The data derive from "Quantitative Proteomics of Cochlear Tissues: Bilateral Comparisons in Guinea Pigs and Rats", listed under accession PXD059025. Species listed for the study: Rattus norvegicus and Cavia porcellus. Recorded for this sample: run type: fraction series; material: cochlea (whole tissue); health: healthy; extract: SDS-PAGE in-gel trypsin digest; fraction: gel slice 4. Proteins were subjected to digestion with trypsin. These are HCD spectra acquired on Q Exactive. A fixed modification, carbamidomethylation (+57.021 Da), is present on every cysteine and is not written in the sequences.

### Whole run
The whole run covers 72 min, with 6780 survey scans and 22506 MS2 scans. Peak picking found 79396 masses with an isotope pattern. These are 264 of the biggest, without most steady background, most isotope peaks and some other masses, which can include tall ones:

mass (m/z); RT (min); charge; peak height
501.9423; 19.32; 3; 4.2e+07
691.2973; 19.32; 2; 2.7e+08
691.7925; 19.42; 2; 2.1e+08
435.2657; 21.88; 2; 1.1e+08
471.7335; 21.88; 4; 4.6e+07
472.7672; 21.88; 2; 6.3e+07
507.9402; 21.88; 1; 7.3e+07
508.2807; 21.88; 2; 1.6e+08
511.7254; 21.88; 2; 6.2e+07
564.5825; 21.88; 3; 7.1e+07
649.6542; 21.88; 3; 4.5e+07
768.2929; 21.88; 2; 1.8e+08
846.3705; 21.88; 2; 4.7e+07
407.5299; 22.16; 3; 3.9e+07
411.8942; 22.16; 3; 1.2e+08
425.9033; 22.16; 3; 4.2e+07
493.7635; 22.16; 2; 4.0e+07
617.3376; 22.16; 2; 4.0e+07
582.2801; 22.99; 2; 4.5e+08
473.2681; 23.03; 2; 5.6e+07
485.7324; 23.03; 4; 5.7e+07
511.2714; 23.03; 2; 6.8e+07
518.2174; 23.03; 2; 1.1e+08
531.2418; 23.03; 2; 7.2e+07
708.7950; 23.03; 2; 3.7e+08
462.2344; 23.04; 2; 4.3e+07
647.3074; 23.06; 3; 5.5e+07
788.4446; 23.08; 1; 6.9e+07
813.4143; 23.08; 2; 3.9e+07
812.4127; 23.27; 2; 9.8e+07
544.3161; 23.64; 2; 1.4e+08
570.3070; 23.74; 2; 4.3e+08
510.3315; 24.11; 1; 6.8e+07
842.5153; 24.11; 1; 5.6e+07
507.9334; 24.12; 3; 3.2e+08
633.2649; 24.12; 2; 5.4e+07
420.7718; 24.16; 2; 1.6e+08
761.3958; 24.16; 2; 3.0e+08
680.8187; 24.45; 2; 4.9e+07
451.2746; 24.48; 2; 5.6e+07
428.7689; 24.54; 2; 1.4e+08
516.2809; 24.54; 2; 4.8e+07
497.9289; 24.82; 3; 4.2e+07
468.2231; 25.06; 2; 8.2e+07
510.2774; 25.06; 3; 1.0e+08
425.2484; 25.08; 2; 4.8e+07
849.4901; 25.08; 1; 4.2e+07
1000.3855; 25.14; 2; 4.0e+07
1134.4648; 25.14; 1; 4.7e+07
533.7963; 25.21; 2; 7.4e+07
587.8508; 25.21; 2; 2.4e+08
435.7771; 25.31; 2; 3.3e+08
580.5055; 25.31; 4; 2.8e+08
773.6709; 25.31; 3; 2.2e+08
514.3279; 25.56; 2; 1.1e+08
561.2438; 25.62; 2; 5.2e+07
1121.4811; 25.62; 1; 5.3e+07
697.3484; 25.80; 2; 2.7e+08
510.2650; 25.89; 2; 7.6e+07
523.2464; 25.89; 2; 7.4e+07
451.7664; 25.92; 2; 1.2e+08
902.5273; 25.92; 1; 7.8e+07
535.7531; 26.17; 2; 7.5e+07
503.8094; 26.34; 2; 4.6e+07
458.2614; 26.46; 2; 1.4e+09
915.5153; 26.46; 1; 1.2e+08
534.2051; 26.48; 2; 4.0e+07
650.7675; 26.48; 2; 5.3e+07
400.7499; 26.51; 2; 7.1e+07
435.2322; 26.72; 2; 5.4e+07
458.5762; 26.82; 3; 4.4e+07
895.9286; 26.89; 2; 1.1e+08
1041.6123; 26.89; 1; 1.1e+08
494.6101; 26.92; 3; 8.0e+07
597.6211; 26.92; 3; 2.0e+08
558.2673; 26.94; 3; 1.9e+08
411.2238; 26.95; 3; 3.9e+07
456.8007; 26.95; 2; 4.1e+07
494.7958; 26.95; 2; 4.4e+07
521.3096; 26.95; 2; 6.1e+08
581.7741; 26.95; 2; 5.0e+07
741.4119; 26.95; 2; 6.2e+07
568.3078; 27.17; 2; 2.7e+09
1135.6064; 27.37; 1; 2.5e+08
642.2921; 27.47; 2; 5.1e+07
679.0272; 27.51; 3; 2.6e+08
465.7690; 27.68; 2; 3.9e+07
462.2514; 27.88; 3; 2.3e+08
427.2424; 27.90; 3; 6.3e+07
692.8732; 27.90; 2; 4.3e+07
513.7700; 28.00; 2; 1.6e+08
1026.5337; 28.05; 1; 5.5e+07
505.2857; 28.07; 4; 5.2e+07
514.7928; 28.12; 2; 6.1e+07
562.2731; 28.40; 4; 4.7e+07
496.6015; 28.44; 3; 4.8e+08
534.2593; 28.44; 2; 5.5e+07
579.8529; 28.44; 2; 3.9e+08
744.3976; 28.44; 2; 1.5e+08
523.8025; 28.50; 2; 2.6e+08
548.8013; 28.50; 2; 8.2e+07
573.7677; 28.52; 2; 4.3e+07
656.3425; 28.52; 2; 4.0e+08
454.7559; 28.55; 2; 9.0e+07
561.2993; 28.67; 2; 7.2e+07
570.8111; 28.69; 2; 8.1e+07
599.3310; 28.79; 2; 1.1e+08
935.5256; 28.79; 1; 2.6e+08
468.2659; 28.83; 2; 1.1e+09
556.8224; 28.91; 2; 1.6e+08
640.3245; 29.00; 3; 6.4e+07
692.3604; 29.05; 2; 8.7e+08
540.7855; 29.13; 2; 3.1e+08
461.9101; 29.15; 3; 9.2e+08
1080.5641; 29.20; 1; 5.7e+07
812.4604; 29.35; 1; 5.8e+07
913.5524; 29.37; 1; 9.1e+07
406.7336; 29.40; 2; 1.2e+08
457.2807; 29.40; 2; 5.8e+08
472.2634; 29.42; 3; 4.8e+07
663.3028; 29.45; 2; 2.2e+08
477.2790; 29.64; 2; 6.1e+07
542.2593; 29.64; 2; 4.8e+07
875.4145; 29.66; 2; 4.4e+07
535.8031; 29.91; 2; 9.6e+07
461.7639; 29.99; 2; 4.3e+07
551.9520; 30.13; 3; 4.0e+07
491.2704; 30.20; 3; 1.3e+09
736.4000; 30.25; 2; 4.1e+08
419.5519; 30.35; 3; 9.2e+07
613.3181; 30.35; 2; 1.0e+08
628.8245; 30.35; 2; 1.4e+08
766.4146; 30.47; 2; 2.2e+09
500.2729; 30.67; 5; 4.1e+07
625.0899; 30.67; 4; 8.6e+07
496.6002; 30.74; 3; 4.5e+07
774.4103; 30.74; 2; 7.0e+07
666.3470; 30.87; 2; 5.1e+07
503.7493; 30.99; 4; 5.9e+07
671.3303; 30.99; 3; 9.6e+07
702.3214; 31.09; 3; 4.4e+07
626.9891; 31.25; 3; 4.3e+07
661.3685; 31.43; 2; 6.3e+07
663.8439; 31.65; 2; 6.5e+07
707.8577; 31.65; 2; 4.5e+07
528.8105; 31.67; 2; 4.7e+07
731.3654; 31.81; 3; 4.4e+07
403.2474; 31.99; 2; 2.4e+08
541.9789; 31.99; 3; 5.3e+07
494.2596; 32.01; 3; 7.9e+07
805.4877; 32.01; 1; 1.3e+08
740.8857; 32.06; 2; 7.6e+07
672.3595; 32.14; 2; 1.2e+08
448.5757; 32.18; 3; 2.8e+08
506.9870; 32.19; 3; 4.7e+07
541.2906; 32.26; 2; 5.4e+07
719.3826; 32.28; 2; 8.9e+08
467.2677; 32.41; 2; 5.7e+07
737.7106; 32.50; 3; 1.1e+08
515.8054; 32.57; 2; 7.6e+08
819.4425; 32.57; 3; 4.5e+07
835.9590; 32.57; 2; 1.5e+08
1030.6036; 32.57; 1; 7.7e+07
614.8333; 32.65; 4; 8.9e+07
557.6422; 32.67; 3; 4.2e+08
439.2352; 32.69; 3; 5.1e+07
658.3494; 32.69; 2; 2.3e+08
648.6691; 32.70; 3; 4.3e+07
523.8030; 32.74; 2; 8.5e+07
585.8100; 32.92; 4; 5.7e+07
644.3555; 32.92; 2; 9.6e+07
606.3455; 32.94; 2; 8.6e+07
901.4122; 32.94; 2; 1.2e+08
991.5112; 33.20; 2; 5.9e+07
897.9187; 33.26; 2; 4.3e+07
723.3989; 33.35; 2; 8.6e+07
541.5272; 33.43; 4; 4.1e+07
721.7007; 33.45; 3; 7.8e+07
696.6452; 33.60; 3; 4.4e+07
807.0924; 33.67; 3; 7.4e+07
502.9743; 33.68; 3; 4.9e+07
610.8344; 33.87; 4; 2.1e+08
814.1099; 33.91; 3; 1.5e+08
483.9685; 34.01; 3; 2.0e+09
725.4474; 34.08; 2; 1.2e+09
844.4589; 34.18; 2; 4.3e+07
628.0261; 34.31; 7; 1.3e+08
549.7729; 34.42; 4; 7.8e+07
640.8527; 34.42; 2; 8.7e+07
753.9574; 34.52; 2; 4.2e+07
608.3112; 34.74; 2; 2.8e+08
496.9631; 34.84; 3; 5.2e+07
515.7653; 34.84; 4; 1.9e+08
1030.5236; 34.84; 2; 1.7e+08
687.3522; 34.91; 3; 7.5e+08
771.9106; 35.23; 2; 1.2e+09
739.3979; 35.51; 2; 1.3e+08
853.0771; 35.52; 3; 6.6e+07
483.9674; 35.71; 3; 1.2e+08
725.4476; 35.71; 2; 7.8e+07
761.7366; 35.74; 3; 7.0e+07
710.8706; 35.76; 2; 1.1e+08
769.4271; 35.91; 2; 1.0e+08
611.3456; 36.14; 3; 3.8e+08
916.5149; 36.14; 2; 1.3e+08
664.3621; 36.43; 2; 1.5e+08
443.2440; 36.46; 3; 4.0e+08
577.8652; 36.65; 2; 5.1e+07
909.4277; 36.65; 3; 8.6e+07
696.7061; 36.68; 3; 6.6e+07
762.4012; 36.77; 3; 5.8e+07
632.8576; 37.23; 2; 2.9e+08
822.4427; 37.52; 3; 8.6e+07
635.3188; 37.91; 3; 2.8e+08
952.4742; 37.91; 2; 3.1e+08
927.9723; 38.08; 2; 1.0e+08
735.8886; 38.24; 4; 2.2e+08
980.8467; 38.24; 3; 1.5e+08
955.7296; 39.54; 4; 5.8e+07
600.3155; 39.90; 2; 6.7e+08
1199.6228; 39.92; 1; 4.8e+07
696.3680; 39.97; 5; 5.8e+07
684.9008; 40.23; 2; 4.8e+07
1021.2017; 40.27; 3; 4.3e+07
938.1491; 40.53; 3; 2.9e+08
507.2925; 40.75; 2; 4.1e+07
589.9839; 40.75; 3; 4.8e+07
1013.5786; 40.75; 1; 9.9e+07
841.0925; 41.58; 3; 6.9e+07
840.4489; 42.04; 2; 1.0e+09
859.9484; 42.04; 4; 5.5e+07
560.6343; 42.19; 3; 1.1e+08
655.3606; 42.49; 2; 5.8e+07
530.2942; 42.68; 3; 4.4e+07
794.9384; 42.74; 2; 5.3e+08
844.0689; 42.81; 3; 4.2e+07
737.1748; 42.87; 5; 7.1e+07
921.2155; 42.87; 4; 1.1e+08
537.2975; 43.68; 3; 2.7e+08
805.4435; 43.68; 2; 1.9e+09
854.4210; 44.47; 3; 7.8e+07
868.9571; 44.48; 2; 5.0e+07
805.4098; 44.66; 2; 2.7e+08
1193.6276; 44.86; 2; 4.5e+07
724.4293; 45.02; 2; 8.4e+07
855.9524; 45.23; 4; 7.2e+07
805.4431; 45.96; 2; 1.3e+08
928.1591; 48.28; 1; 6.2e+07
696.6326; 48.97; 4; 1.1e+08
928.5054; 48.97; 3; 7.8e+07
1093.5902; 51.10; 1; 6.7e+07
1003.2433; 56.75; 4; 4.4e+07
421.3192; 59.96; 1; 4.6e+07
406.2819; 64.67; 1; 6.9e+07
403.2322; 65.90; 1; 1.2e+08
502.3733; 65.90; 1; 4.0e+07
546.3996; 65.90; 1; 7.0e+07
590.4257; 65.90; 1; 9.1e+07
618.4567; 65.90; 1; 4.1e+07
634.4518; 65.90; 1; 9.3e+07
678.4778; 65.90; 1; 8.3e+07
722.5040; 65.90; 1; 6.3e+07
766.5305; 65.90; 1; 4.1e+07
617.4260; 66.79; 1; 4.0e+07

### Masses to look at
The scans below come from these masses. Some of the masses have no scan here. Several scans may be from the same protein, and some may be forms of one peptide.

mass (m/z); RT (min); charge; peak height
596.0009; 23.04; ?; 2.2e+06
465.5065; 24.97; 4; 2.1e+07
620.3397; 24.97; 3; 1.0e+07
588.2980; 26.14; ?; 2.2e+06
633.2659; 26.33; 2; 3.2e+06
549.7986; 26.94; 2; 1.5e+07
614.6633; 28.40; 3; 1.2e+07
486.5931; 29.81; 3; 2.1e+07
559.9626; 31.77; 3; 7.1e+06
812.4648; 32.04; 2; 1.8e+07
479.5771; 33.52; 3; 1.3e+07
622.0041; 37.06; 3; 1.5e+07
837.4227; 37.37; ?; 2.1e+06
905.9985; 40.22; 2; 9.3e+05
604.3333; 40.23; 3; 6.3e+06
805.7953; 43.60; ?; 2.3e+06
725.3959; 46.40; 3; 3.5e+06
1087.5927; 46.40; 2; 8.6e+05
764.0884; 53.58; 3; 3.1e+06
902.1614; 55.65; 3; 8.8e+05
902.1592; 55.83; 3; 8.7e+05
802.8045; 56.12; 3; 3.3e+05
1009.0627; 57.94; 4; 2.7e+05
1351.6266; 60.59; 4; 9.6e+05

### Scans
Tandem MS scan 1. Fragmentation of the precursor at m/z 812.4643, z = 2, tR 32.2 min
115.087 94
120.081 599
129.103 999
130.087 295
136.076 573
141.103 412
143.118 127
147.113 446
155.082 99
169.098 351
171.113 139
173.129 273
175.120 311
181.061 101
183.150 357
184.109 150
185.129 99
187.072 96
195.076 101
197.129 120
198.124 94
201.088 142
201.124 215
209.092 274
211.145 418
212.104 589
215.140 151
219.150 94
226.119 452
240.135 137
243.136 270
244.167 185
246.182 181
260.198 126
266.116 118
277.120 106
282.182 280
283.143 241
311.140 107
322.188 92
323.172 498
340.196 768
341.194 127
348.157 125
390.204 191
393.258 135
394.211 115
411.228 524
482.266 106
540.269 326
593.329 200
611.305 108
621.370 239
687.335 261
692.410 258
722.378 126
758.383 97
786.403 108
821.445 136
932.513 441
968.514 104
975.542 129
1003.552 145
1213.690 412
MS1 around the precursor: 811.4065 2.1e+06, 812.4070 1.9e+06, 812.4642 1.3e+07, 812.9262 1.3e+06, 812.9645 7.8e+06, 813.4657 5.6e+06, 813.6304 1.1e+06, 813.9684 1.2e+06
What it could be: none found

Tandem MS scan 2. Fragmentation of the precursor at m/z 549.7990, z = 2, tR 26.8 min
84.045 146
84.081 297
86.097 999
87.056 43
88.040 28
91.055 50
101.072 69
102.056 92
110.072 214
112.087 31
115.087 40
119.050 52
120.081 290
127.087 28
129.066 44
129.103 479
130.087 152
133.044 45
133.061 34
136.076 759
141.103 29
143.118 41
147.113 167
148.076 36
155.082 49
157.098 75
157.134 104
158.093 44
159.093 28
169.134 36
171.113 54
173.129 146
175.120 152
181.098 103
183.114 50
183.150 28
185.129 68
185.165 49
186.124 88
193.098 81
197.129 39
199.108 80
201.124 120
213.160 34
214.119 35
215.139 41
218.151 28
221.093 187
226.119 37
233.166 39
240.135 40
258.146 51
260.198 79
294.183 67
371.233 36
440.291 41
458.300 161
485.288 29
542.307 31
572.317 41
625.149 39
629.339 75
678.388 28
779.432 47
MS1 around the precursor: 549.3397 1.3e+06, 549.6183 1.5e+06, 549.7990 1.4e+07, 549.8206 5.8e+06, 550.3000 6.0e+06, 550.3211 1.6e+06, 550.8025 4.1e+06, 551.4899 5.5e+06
What it could be:
1. YGVTGYPTLK (0.99)
Source protein: Protein disulfide-isomerase (PDIA3, H0VBS1)
Fragment ions:
| m/z | ion |
|---|---|
| 84.081 | imm(K-NH3) |
| 86.097 | imm(L/I) |
| 129.103 | y1-H2O |
| 130.087 | y1-NH3 |
| 136.076 | imm(Y) |
| 147.113 | y1 |
| 157.098 | internal GV |
| 171.113 | internal PT-CO |
| 173.129 | internal VT-CO |
| 181.098 | internal PT-H2O |
| 183.114 | internal VT-H2O |
| 193.098 | a2 |
| 197.129 | internal TL-H2O |
| 199.108 | internal PT |
| 201.124 | internal VT |
| 215.139 | internal TL |
| 221.093 | b2 |
| 240.135 | internal GVT-H2O |
| 258.146 | internal GVT |
| 260.198 | y2 |
| 440.291 | y4-H2O |
| 458.300 | y4 |
| 678.388 | y6 |
| 779.432 | y7 |

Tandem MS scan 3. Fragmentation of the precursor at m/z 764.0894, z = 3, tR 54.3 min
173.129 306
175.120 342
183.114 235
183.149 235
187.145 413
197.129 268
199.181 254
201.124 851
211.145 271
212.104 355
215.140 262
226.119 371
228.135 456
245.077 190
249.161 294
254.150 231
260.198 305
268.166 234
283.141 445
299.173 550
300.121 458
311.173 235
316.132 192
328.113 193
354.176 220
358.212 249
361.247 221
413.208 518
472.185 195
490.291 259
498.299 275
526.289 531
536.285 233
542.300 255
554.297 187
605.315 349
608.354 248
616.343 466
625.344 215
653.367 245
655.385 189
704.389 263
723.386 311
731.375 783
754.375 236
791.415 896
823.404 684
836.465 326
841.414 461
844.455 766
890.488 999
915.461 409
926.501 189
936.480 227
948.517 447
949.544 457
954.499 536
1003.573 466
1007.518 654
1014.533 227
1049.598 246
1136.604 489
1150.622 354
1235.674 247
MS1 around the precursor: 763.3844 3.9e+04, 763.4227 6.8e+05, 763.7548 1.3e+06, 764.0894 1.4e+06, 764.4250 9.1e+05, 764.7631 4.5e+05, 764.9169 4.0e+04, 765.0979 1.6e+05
What it could be:
1. DIPGQASLVFDVVLLDLHNPK (0.90)
Source protein: peptidylprolyl isomerase (FKBP9, H0WCW3)
Fragment ions:
| m/z | ion |
|---|---|
| 201.124 | a2 |
| 358.212 | y3 |
| 608.354 | y5 |
| 723.386 | y6 |
| 836.465 | y7 |
| 890.488 | y16++ |
| 949.544 | y8 |
Likely also present: LPSDLPMSLLTLYLDNNQIK, charge 3, m/z 763.42; its peaks: b2 211.145, y2 260.198, b4 413.208, b5 526.289, y5 616.343, y6 731.375, b8 841.414, y7 844.455, b9 954.499, y8 1007.518

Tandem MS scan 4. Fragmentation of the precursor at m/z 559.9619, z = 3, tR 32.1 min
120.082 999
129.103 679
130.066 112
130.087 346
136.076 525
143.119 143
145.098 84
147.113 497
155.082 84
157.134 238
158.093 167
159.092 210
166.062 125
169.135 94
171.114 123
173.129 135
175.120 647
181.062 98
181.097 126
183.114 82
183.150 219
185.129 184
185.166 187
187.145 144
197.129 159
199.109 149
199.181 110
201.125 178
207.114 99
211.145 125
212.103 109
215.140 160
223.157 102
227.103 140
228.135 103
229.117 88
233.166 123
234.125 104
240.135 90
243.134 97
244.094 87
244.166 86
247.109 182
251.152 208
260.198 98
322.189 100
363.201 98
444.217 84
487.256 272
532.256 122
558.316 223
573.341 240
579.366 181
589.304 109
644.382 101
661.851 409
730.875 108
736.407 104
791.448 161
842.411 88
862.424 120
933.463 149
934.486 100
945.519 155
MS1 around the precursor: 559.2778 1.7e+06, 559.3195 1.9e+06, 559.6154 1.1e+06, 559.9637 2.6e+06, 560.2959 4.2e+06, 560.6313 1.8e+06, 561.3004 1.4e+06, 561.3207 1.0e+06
What it could be: unassigned

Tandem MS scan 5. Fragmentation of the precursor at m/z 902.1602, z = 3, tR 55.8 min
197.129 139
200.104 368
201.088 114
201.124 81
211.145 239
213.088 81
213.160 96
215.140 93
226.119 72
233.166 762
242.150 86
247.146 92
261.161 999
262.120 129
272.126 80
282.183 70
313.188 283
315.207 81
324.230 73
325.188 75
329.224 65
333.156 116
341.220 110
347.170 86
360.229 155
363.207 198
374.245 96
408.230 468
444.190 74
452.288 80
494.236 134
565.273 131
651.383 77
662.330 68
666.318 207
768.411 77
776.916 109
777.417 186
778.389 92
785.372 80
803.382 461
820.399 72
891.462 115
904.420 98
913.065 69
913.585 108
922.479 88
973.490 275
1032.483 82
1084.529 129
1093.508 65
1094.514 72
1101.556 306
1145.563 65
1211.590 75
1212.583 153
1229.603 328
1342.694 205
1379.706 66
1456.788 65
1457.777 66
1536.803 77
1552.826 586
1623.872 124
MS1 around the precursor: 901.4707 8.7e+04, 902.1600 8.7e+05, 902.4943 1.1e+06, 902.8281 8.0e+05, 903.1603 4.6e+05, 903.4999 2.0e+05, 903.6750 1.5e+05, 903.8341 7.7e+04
What it could be:
1. FLFLVGGFAEAPLLQQAVHTAFGDR (0.90)
Source protein: Heat shock 70 kDa protein 12A (HSPA12A, A0A286XRI6)
Fragment ions:
| m/z | ion |
|---|---|
| 200.104 | internal QA |
| 201.088 | internal AE |
| 211.145 | internal PL |
| 213.160 | internal LV |
| 233.166 | a2 |
| 242.150 | internal LQ |
| 261.161 | b2 |
| 262.120 | internal GGF |
| 272.126 | internal AEA |
| 282.183 | internal APL |
| 324.230 | internal PLL |
| 333.156 | internal GGFA |
| 347.170 | y3 |
| 360.229 | internal FLV |
| 374.245 | internal LFL |
| 408.230 | b3 |
| 452.288 | internal PLLQ |
| 494.236 | y4 |
| 565.273 | y5 |
| 651.383 | internal PLLQQA |
| 666.318 | y6 |
| 768.411 | y14-NH3++ |
| 776.916 | y14++ |
| 777.417 | y14++ iso1 |
| 785.372 | y7-H2O |
| 803.382 | y7 |
| 973.490 | y9 |
| 1084.529 | y10-NH3 |
| 1101.556 | y10 |
| 1211.590 | y11-H2O |
| 1212.583 | y11-NH3 |
| 1229.603 | y11 |
| 1342.694 | y12 |
| 1552.826 | y14 |
| 1623.872 | y15 |

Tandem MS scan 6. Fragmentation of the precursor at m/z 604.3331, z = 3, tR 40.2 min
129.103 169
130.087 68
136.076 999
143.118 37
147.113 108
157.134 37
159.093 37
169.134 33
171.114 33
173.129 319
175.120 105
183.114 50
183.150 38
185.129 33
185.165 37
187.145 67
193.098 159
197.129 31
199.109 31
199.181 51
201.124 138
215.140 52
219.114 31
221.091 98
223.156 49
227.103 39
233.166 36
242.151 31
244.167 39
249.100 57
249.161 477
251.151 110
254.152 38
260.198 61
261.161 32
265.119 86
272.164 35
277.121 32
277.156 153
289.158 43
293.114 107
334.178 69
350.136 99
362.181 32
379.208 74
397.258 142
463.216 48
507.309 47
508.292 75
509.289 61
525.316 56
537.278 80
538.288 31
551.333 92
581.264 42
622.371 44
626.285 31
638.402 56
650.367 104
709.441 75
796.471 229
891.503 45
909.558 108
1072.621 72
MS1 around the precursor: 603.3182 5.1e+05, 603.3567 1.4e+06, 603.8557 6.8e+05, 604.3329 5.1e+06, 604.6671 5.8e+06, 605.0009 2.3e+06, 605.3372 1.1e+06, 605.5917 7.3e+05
What it could be:
1. LYLGYEYLSAIQHLK (0.99)
Source protein: Transferrin-like domain-containing protein (Tf, A0A286XED8)
Fragment ions:
| m/z | ion |
|---|---|
| 129.103 | y1-H2O |
| 130.087 | y1-NH3 |
| 136.076 | imm(Y) |
| 143.118 | internal LG-CO |
| 147.113 | y1 |
| 157.134 | internal AI-CO |
| 171.114 | internal LG |
| 173.129 | internal LS-CO |
| 183.114 | internal LS-H2O |
| 185.129 | internal AI |
| 193.098 | internal GY-CO |
| 201.124 | internal LS |
| 221.091 | internal GY |
| 223.156 | internal HL-CO |
| 242.151 | internal IQ |
| 249.161 | a2 |
| 251.151 | internal HL |
| 254.152 | internal LSA-H2O |
| 260.198 | y2 |
| 265.119 | internal YE-CO |
| 272.164 | internal LSA |
| 277.156 | b2 |
| 293.114 | internal YE |
| 334.178 | internal YLG |
| 350.136 | internal GYE |
| 379.208 | internal IQH |
| 397.258 | y3 |
| 507.309 | y4-H2O |
| 508.292 | y4-NH3 |
| 525.316 | y4 |
| 638.402 | y5 |
| 709.441 | y6 |
| 796.471 | y7 |
| 909.558 | y8 |
| 1072.621 | y9 |

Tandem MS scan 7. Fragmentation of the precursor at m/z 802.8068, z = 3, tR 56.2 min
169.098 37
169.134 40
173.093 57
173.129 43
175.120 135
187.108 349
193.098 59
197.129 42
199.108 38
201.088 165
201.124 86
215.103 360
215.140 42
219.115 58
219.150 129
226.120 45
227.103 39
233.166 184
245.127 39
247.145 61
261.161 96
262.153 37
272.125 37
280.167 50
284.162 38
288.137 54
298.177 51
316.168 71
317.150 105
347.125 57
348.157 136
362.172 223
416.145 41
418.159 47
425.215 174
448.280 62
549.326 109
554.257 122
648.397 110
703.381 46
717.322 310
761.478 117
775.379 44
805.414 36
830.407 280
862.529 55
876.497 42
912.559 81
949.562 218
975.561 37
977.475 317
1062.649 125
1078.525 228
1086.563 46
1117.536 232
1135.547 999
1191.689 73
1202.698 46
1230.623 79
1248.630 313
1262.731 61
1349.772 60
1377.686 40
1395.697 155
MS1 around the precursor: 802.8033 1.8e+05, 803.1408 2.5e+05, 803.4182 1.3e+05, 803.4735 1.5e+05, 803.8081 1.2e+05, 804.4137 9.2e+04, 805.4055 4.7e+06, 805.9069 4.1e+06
What it could be:
1. FVSLVTPVTLFNLVDTFPLRK (0.90)
Source protein: Sushi repeat containing protein X-linked (SRPX, A0A286XA83)
Fragment ions:
| m/z | ion |
|---|---|
| 219.150 | a2 |
| 247.145 | b2 |
| 316.168 | b3-H2O |
| 761.478 | y6 |
| 876.497 | y7 |
| 975.561 | y8 |
| 1202.698 | y10 |
| 1349.772 | y11 |

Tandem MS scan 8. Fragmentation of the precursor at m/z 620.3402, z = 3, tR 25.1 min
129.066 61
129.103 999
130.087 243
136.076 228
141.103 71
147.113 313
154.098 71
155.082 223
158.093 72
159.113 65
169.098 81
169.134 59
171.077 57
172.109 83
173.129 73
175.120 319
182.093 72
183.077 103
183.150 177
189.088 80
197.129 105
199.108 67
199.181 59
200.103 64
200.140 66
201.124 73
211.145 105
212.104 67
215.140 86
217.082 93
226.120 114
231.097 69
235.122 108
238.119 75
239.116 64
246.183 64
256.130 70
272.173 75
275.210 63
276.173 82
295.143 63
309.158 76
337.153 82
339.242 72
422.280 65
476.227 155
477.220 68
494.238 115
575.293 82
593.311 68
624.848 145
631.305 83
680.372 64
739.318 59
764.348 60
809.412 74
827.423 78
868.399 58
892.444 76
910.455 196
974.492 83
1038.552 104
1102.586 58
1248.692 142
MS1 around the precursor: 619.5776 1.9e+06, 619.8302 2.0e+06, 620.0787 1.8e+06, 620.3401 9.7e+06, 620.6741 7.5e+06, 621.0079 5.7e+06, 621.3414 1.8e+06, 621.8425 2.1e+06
What it could be:
1. QAGPASVPLKTEEEFKK (0.99)
Source protein: Protein disulfide-isomerase (PDIA3, H0VBS1)
Fragment ions:
| m/z | ion |
|---|---|
| 129.103 | y1-H2O |
| 130.087 | y1-NH3 |
| 147.113 | y1 |
| 172.109 | a2 |
| 182.093 | b2-H2O |
| 183.077 | b2-NH3 |
| 200.103 | b2 |
| 226.120 | internal AGP |
| 238.119 | internal PAS-H2O |
| 239.116 | b3-H2O |
| 256.130 | internal PAS |
| 275.210 | y2 |
| 337.153 | b4-NH3 |
| 339.242 | internal PLK |
| 422.280 | y3 |
| 494.238 | b6-H2O |
| 593.311 | b7-H2O |
| 624.848 | y10++ |
| 680.372 | y5 |
| 809.412 | y6 |
| 892.444 | y7-H2O |
| 910.455 | y7 |
| 1038.552 | y8 |
| 1248.692 | y10 |

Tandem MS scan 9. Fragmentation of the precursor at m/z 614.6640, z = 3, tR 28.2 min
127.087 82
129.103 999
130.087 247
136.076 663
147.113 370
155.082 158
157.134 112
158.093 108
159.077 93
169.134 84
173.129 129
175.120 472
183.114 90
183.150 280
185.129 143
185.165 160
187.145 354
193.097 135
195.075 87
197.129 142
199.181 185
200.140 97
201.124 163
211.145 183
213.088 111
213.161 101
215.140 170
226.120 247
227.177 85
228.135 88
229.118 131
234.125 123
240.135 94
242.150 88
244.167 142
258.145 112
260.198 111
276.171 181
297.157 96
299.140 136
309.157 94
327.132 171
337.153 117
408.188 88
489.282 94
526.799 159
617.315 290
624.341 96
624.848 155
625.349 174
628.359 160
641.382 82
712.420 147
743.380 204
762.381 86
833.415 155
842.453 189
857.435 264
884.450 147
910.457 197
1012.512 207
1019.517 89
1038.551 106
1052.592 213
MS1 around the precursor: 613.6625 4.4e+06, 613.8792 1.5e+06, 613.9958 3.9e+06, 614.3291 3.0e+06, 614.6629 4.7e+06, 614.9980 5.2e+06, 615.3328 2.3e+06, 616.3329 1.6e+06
Against scan 8, this peptide measures about 17.03 Da lighter. Recurring here: that scan's y1, y7, y8 and y10++.
What it could be:
1. (-17.03)-QAGPASVPLKTEEEFKK (0.90)
Source protein: Protein disulfide-isomerase (PDIA3, H0VBS1)
Fragment ions:
| m/z | ion |
|---|---|
| 129.103 | y1-H2O |
| 130.087 | y1-NH3 |
| 147.113 | y1 |
| 155.082 | a2 |
| 309.157 | a4 |
| 337.153 | b4 |
| 408.188 | b5 |
| 624.848 | y10++ |
| 625.349 | y10++ iso1 |
| 910.457 | y7 |
| 1038.551 | y8 |

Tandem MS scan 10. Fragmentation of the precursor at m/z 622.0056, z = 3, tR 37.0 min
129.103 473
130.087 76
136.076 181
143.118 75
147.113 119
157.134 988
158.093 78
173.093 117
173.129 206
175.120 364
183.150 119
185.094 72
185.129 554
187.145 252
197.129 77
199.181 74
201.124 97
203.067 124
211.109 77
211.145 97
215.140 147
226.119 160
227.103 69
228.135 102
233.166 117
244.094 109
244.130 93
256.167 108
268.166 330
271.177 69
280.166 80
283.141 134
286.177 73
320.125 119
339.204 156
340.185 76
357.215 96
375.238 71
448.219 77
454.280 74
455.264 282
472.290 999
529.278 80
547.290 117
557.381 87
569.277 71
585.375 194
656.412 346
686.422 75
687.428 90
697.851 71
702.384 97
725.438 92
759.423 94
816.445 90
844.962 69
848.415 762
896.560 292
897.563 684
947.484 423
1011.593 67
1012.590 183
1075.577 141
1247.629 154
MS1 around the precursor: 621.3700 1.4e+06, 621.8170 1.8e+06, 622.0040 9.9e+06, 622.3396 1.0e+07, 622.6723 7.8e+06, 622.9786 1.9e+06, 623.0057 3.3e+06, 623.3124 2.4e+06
What it could be:
1. KVPSGSQGHILQCPSLR (0.60)
2. other (0.40)
Source protein: Aftiphilin clathrin-binding box domain-containing protein (Clba1, H0VBL4), if the peptide is right
Fragment ions:
| m/z | ion |
|---|---|
| 158.093 | y1-NH3 |
| 175.120 | y1 |
| 211.145 | b2-NH3 |
| 228.135 | y4-NH3++ |
| 271.177 | y2-NH3 |
| 375.238 | y3 |
| 454.280 | y4-H2O |
| 455.264 | y4-NH3 |
| 472.290 | y4 |

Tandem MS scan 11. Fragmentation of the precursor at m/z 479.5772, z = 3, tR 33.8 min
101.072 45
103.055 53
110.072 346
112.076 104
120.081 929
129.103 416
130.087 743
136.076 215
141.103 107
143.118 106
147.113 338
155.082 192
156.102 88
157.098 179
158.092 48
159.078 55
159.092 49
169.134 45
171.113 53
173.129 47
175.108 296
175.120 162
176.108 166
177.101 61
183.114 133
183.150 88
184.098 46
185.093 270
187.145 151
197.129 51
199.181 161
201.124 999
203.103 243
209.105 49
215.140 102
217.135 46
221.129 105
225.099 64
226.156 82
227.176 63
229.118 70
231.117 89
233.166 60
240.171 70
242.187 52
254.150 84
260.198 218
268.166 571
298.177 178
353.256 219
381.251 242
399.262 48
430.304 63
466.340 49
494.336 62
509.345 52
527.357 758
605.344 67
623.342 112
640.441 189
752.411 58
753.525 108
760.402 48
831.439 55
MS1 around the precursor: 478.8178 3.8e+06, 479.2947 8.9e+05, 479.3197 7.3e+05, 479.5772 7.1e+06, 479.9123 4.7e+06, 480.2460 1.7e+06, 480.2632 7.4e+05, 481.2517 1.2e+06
What it could be:
1. DLFTEAHSEFLK (0.99)
Source protein: Protein disulfide-isomerase (PDIA3, H0VBS1)
Fragment ions:
| m/z | ion |
|---|---|
| 110.072 | imm(H) |
| 120.081 | imm(F) |
| 129.103 | y1-H2O |
| 130.087 | y1-NH3 |
| 147.113 | y1 |
| 201.124 | a2 |
| 229.118 | b2 |
| 242.187 | y2-H2O |
| 260.198 | y2 |
| 623.342 | y5 |
| 760.402 | y6 |
| 831.439 | y7 |

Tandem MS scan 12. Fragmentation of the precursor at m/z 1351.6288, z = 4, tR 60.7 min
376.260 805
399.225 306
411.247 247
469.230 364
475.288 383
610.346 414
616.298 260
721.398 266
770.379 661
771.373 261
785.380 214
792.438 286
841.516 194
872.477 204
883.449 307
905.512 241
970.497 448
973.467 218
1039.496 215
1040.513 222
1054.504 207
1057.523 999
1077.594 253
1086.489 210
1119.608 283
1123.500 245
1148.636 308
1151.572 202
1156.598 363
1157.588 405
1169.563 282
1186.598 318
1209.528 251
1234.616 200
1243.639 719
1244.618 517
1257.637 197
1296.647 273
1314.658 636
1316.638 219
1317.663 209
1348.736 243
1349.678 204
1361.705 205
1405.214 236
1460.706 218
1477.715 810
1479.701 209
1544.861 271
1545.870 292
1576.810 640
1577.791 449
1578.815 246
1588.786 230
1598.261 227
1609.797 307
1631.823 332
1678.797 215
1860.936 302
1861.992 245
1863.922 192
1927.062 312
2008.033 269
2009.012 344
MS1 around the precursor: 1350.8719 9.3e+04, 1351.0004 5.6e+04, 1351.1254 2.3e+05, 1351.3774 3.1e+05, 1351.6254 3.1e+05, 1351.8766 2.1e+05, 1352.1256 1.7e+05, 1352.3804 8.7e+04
What it could be: no reliable match

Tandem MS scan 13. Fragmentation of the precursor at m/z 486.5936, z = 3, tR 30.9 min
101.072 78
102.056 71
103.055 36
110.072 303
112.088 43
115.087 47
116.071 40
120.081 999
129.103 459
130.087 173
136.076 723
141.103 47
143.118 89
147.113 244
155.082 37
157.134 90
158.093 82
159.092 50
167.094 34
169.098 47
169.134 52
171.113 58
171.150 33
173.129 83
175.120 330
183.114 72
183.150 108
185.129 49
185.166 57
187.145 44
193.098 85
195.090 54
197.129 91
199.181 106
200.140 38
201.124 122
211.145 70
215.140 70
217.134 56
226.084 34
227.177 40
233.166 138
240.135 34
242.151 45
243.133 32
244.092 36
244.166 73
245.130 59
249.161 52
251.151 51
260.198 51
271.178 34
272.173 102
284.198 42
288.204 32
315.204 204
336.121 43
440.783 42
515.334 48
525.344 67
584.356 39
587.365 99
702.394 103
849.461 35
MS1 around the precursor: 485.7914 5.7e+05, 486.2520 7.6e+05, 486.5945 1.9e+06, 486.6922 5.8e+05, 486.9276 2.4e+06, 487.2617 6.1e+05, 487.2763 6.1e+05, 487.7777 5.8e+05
What it could be:
1. FLQGYFDGNLKR (0.90)
Source protein: Protein disulfide-isomerase (PDIA3, H0VBS1)
Fragment ions:
| m/z | ion |
|---|---|
| 101.072 | imm(Q) |
| 112.088 | imm(R-NH3) |
| 120.081 | imm(F) |
| 136.076 | imm(Y) |
| 158.093 | y1-NH3 |
| 175.120 | y1 |
| 200.140 | y3-NH3++ |
| 233.166 | a2 |
| 587.365 | y5 |
| 702.394 | y6 |
| 849.461 | y7 |

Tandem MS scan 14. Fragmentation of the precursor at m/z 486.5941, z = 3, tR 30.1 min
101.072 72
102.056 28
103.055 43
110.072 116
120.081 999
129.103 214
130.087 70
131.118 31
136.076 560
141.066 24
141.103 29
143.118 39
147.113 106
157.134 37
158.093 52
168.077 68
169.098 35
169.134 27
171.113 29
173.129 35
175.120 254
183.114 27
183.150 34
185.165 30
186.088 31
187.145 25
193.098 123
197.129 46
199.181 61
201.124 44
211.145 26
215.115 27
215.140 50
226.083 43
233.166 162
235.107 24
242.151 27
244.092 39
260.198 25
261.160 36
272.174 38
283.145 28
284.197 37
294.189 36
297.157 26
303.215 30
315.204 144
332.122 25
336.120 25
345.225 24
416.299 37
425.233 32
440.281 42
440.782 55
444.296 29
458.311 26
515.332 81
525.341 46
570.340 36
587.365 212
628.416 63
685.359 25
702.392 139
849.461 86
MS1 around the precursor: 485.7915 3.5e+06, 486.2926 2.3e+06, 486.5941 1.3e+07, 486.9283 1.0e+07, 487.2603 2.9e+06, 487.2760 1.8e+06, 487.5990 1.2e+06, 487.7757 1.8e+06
The same precursor as scan 13. The peaks in common include scan 13's y1, y5, y6 and y7.
What it could be:
1. FLQGYFDGNLKR (0.99)
Source protein: Protein disulfide-isomerase (PDIA3, H0VBS1)
Fragment ions:
| m/z | ion |
|---|---|
| 101.072 | imm(Q) |
| 120.081 | imm(F) |
| 136.076 | imm(Y) |
| 158.093 | y1-NH3 |
| 175.120 | y1 |
| 186.088 | internal QG |
| 233.166 | a2 |
| 242.151 | internal LQ |
| 261.160 | b2 |
| 294.189 | y5++ |
| 303.215 | y2 |
| 416.299 | y3 |
| 425.233 | y7++ |
| 570.340 | y5-NH3 |
| 587.365 | y5 |
| 685.359 | y6-NH3 |
| 702.392 | y6 |
| 849.461 | y7 |

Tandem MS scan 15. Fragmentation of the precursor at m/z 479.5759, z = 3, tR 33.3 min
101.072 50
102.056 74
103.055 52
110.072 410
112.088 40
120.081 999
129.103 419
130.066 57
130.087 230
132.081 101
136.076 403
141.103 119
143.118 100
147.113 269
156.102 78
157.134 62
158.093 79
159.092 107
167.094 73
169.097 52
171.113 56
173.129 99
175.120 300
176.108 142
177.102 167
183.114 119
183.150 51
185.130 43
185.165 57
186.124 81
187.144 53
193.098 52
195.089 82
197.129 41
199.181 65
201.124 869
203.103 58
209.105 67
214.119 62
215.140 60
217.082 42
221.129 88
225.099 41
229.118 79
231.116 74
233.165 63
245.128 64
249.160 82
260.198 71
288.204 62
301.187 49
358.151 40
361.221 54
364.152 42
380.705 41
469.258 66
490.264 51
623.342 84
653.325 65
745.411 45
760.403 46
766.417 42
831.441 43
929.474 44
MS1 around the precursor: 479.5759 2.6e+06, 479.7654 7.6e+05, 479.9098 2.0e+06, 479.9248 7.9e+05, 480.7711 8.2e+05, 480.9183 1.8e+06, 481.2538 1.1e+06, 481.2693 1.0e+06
Same precursor as scan 11. Recurring here: that scan's b2, y1, y2, y5, y6 and y7.
What it could be:
1. DLFTEAHSEFLK (0.99)
Source protein: Protein disulfide-isomerase (PDIA3, H0VBS1)
Fragment ions:
| m/z | ion |
|---|---|
| 102.056 | imm(E) |
| 110.072 | imm(H) |
| 120.081 | imm(F) |
| 129.103 | y1-H2O |
| 130.087 | y1-NH3 |
| 147.113 | y1 |
| 201.124 | a2 |
| 209.105 | internal AH |
| 217.082 | internal SE |
| 225.099 | internal HS |
| 229.118 | b2 |
| 260.198 | y2 |
| 364.152 | internal SEF |
| 380.705 | y6++ |
| 623.342 | y5 |
| 760.403 | y6 |
| 831.441 | y7 |

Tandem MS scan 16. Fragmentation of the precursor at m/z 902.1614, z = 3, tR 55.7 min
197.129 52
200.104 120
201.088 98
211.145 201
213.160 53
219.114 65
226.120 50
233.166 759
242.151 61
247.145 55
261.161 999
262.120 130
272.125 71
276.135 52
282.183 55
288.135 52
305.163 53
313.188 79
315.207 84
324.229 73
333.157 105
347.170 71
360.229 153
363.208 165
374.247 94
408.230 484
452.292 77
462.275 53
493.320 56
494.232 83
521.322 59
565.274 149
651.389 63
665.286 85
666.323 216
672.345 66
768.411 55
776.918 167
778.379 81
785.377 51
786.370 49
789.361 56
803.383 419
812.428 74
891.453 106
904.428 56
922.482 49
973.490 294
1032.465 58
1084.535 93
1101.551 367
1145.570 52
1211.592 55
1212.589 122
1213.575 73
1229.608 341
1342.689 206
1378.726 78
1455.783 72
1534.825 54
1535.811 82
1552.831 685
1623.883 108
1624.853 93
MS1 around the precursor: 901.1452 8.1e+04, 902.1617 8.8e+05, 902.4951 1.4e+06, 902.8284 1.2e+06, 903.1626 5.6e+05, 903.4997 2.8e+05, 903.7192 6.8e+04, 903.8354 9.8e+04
Same precursor as scan 5 and at about the same time. The peaks in common include that scan's y7, y9, y10, y11, y12, y14, y14++ and y15.
What it could be:
1. FLFLVGGFAEAPLLQQAVHTAFGDR (0.90)
Source protein: Heat shock 70 kDa protein 12A (HSPA12A, A0A286XRI6)
Fragment ions:
| m/z | ion |
|---|---|
| 200.104 | internal QA |
| 201.088 | internal AE |
| 211.145 | internal PL |
| 213.160 | internal LV |
| 219.114 | internal FA |
| 233.166 | a2 |
| 242.151 | internal LQ |
| 261.161 | b2 |
| 262.120 | internal GGF |
| 272.125 | internal AEA |
| 276.135 | internal GFA |
| 282.183 | internal APL |
| 324.229 | internal PLL |
| 333.157 | internal GGFA |
| 347.170 | y3 |
| 360.229 | internal FLV |
| 374.247 | internal LFL |
| 408.230 | b3 |
| 452.292 | internal PLLQ |
| 493.320 | a4 |
| 494.232 | y4 |
| 521.322 | b4 |
| 565.274 | y5 |
| 651.389 | internal PLLQQA |
| 666.323 | y6 |
| 768.411 | y14-NH3++ |
| 776.918 | y14++ |
| 785.377 | y7-H2O |
| 803.383 | y7 |
| 812.428 | y15++ |
| 973.490 | y9 |
| 1084.535 | y10-NH3 |
| 1101.551 | y10 |
| 1211.592 | y11-H2O |
| 1212.589 | y11-NH3 |
| 1229.608 | y11 |
| 1342.689 | y12 |
| 1455.783 | y13 |
| 1534.825 | y14-H2O |
| 1535.811 | y14-NH3 |
| 1552.831 | y14 |
| 1623.883 | y15 |

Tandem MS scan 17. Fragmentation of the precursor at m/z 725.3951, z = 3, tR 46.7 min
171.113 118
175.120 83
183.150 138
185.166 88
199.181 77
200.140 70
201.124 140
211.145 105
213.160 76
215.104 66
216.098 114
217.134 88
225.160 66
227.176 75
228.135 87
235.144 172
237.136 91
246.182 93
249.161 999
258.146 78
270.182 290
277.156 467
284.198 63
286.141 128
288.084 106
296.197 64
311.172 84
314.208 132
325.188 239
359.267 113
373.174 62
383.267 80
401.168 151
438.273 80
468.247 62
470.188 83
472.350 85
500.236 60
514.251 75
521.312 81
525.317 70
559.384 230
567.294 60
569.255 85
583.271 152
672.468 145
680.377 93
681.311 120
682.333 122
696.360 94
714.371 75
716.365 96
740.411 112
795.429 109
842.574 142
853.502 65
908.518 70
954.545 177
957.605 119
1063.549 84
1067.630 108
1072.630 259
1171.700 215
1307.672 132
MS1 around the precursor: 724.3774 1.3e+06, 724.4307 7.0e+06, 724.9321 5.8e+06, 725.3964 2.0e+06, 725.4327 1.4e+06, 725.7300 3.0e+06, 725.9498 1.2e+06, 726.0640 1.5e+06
What it could be:
1. TNPLNITLPFSFIDYYKK (0.90)
Source protein: Heat shock 70 kDa protein 12A (HSPA12A, A0A286XRI6)
Fragment ions:
| m/z | ion |
|---|---|
| 216.098 | b2 |
| 438.273 | y3 |
| 716.365 | y5 |
| 1063.549 | y8 |
| 1307.672 | y10 |
Likely also present: IYVDDGLISLLVK, charge 2, m/z 724.43; its peaks: y2 246.182, b2 277.156, y3 359.267, y4 472.350, y5 559.384, y6 672.468, y8 842.574, y9 957.605, y10 1072.630, y11 1171.700

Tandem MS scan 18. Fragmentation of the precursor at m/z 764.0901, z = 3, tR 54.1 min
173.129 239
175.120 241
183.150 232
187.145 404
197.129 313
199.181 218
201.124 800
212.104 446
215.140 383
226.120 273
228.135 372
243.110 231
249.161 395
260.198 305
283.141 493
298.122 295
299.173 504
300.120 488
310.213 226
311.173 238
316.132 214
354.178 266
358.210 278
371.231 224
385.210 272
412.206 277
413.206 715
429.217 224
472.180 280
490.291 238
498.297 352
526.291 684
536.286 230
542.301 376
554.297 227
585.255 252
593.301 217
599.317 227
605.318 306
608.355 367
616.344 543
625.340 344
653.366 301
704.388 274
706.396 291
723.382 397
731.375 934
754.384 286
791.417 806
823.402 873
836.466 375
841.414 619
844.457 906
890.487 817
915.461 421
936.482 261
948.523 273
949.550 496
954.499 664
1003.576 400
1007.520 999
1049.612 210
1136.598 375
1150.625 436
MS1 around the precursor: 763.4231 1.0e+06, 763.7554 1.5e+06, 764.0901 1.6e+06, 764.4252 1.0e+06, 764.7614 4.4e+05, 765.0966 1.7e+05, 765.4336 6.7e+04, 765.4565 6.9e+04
Same precursor as scan 3 and at about the same time. Shared peaks include that scan's y3, y5, y6, y7 and y8.
What it could be:
1. DIPGQASLVFDVVLLDLHNPK (0.90)
Source protein: peptidylprolyl isomerase (FKBP9, H0WCW3)
Fragment ions:
| m/z | ion |
|---|---|
| 201.124 | a2 |
| 358.210 | y3 |
| 608.355 | y5 |
| 723.382 | y6 |
| 836.466 | y7 |
| 949.550 | y8 |
Likely also present: LPSDLPMSLLTLYLDNNQIK, charge 3, m/z 763.42; its peaks: y2 260.198, b4 413.206, b5 526.291, y5 616.344, y6 731.375, b7 754.384, b8 841.414, y7 844.457, b9 954.499, y8 1007.520

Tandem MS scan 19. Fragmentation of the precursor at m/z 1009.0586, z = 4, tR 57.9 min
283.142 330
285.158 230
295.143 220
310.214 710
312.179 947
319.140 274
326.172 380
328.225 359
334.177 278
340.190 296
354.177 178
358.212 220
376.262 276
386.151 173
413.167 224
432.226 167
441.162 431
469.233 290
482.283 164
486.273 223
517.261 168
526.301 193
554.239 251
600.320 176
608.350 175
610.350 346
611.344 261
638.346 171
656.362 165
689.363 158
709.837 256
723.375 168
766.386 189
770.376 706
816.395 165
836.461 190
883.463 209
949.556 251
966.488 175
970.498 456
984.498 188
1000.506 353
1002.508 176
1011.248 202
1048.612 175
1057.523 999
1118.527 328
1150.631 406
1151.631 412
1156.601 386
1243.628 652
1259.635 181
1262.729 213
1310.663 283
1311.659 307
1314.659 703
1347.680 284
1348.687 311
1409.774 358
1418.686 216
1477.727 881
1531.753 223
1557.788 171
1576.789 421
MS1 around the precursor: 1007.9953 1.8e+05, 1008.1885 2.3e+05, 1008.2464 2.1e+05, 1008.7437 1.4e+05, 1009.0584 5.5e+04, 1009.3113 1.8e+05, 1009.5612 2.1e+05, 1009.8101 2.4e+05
Relative to scan 18, the neutral mass is about 1742.96 Da heavier. Shared peaks include scan 18's y3, y5, y6, y7 and y8.
What it could be:
1. IITIPPFLAYGEAGDGKDIPGQASLVFDVVLLDLHNPK (0.60)
2. other (0.40)
Source protein: peptidylprolyl isomerase (FKBP9, H0WCW3), if the peptide is right
Fragment ions:
| m/z | ion |
|---|---|
| 310.214 | b3-H2O |
| 328.225 | b3 |
| 358.212 | y3 |
| 608.350 | y5 |
| 723.375 | y6 |
| 836.461 | y7 |
| 949.556 | y8 |
| 1048.612 | y9 |
| 1262.729 | y11 |
| 1409.774 | y12 |

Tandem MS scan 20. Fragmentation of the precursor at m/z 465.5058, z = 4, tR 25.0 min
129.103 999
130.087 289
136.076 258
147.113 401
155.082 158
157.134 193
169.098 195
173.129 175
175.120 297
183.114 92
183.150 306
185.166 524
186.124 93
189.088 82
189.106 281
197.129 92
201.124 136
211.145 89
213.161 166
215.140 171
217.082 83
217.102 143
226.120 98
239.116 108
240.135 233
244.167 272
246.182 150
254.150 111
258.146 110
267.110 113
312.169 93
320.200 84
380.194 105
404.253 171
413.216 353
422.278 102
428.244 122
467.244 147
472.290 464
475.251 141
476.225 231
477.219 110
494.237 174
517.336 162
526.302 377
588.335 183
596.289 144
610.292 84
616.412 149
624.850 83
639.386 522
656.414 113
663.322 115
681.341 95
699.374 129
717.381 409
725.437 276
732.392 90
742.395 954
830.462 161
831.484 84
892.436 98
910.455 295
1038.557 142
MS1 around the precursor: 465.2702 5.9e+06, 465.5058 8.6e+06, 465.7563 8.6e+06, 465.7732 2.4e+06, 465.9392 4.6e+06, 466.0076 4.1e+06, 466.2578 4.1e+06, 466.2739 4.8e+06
The same neutral mass as scan 8, in a different charge state and at about the same time. The peaks in common include that scan's y1, y3, y7, y8 and y10++.
What it could be:
1. QAGPASVPLKTEEEFKK (0.90)
Source protein: Protein disulfide-isomerase (PDIA3, H0VBS1)
Fragment ions:
| m/z | ion |
|---|---|
| 129.103 | y1-H2O |
| 130.087 | y1-NH3 |
| 147.113 | y1 |
| 239.116 | b3-H2O |
| 422.278 | y3 |
| 494.237 | b6-H2O |
| 624.850 | y10++ |
| 830.462 | y15++ |
| 892.436 | y7-H2O |
| 910.455 | y7 |
| 1038.557 | y8 |

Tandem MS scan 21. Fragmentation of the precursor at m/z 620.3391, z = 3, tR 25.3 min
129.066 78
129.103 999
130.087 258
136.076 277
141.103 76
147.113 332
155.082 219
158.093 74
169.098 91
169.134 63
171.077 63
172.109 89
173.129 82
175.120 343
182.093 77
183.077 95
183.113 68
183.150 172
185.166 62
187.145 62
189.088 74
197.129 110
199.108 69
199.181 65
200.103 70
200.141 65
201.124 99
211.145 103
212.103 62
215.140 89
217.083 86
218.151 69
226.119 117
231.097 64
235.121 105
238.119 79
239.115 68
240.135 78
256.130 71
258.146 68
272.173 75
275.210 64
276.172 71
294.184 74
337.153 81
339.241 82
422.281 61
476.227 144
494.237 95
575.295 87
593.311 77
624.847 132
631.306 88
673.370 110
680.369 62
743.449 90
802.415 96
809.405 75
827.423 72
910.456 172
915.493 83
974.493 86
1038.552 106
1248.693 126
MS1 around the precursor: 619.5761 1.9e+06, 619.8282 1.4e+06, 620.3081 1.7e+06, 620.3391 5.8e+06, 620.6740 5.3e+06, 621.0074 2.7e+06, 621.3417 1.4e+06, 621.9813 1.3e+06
The same neutral mass as scan 20, in a different charge state and at about the same time. Recurring here: scan 20's y1, y3, y7, y8 and y10++.
What it could be:
1. QAGPASVPLKTEEEFKK (0.99)
Source protein: Protein disulfide-isomerase (PDIA3, H0VBS1)
Fragment ions:
| m/z | ion |
|---|---|
| 129.103 | y1-H2O |
| 130.087 | y1-NH3 |
| 147.113 | y1 |
| 172.109 | a2 |
| 182.093 | b2-H2O |
| 183.077 | b2-NH3 |
| 200.103 | b2 |
| 226.119 | internal AGP |
| 238.119 | internal PAS-H2O |
| 239.115 | b3-H2O |
| 240.135 | internal ASV-H2O |
| 256.130 | internal PAS |
| 258.146 | internal ASV |
| 275.210 | y2 |
| 337.153 | b4-NH3 |
| 339.241 | internal PLK |
| 422.281 | y3 |
| 494.237 | b6-H2O |
| 593.311 | b7-H2O |
| 624.847 | y10++ |
| 680.369 | y5 |
| 809.405 | y6 |
| 910.456 | y7 |
| 1038.552 | y8 |
| 1248.693 | y10 |

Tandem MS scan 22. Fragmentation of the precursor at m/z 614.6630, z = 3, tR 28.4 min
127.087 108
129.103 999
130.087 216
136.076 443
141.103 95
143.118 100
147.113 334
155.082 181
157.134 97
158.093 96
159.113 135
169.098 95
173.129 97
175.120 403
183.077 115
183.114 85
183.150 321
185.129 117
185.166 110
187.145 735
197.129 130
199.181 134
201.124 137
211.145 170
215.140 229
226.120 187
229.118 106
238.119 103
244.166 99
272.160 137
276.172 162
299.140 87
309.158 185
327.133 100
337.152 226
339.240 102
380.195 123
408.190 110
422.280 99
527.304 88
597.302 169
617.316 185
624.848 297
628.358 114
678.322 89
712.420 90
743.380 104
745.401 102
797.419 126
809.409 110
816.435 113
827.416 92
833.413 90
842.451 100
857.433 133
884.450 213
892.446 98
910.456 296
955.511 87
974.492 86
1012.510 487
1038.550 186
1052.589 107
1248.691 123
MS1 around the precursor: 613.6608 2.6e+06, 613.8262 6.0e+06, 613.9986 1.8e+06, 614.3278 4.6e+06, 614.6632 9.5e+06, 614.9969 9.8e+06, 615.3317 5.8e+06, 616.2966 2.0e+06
Same precursor as scan 9 and at about the same time. Recurring here: scan 9's b4, b5, y1, y7, y8 and y10++.
What it could be:
1. (-17.03)-QAGPASVPLKTEEEFKK (0.99)
Source protein: Protein disulfide-isomerase (PDIA3, H0VBS1)
Fragment ions:
| m/z | ion |
|---|---|
| 129.103 | y1-H2O |
| 130.087 | y1-NH3 |
| 147.113 | y1 |
| 155.082 | a2 |
| 183.077 | b2 |
| 226.120 | internal AGP |
| 309.158 | a4 |
| 337.152 | b4 |
| 339.240 | internal PLK |
| 380.195 | a5 |
| 408.190 | b5 |
| 422.280 | y3 |
| 624.848 | y10++ |
| 809.409 | y6 |
| 892.446 | y7-H2O |
| 910.456 | y7 |
| 1038.550 | y8 |
| 1248.691 | y10 |

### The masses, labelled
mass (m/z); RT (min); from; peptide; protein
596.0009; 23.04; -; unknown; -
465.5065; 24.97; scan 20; QAGPASVPLKTEEEFKK; PDIA3
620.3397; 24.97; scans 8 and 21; QAGPASVPLKTEEEFKK; PDIA3
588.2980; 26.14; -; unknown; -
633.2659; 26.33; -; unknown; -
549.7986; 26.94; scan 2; YGVTGYPTLK; PDIA3
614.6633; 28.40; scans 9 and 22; (-17.03)-QAGPASVPLKTEEEFKK; PDIA3
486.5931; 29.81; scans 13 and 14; FLQGYFDGNLKR; PDIA3
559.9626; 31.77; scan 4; unknown; -
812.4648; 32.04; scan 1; unknown; -
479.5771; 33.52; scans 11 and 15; DLFTEAHSEFLK; PDIA3
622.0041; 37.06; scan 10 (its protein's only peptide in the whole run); KVPSGSQGHILQCPSLR (uncertain); Clba1, if the peptide is right (rests on one peptide)
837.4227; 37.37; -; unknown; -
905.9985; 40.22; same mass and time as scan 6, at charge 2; LYLGYEYLSAIQHLK; Transferrin-like domain-containing protein (A0A286XED8)
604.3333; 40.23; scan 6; LYLGYEYLSAIQHLK; Transferrin-like domain-containing protein (A0A286XED8)
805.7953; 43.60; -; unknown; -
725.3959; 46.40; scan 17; TNPLNITLPFSFIDYYKK; HSPA12A
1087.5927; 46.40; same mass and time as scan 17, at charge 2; TNPLNITLPFSFIDYYKK; HSPA12A
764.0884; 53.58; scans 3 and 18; DIPGQASLVFDVVLLDLHNPK; FKBP9
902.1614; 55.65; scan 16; FLFLVGGFAEAPLLQQAVHTAFGDR; HSPA12A
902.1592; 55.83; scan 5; FLFLVGGFAEAPLLQQAVHTAFGDR; HSPA12A
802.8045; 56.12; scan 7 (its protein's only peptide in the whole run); FVSLVTPVTLFNLVDTFPLRK; SRPX (rests on one peptide)
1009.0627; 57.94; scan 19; IITIPPFLAYGEAGDGKDIPGQASLVFDVVLLDLHNPK (uncertain); FKBP9, if the peptide is right
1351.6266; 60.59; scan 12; unknown; -

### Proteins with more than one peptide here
- Scans 2, 8, 9, 11, 13, 14, 15, 20, 21 and 22: 4 peptides of Protein disulfide-isomerase (PDIA3, H0VBS1). These scans cover residues 95-104, 131-147, 162-173 and 352-363 of its 505 residues.
- Scans 5, 16 and 17: 2 peptides of Heat shock 70 kDa protein 12A (HSPA12A, A0A286XRI6). These scans cover residues 415-432 and 494-518 of its 692 residues.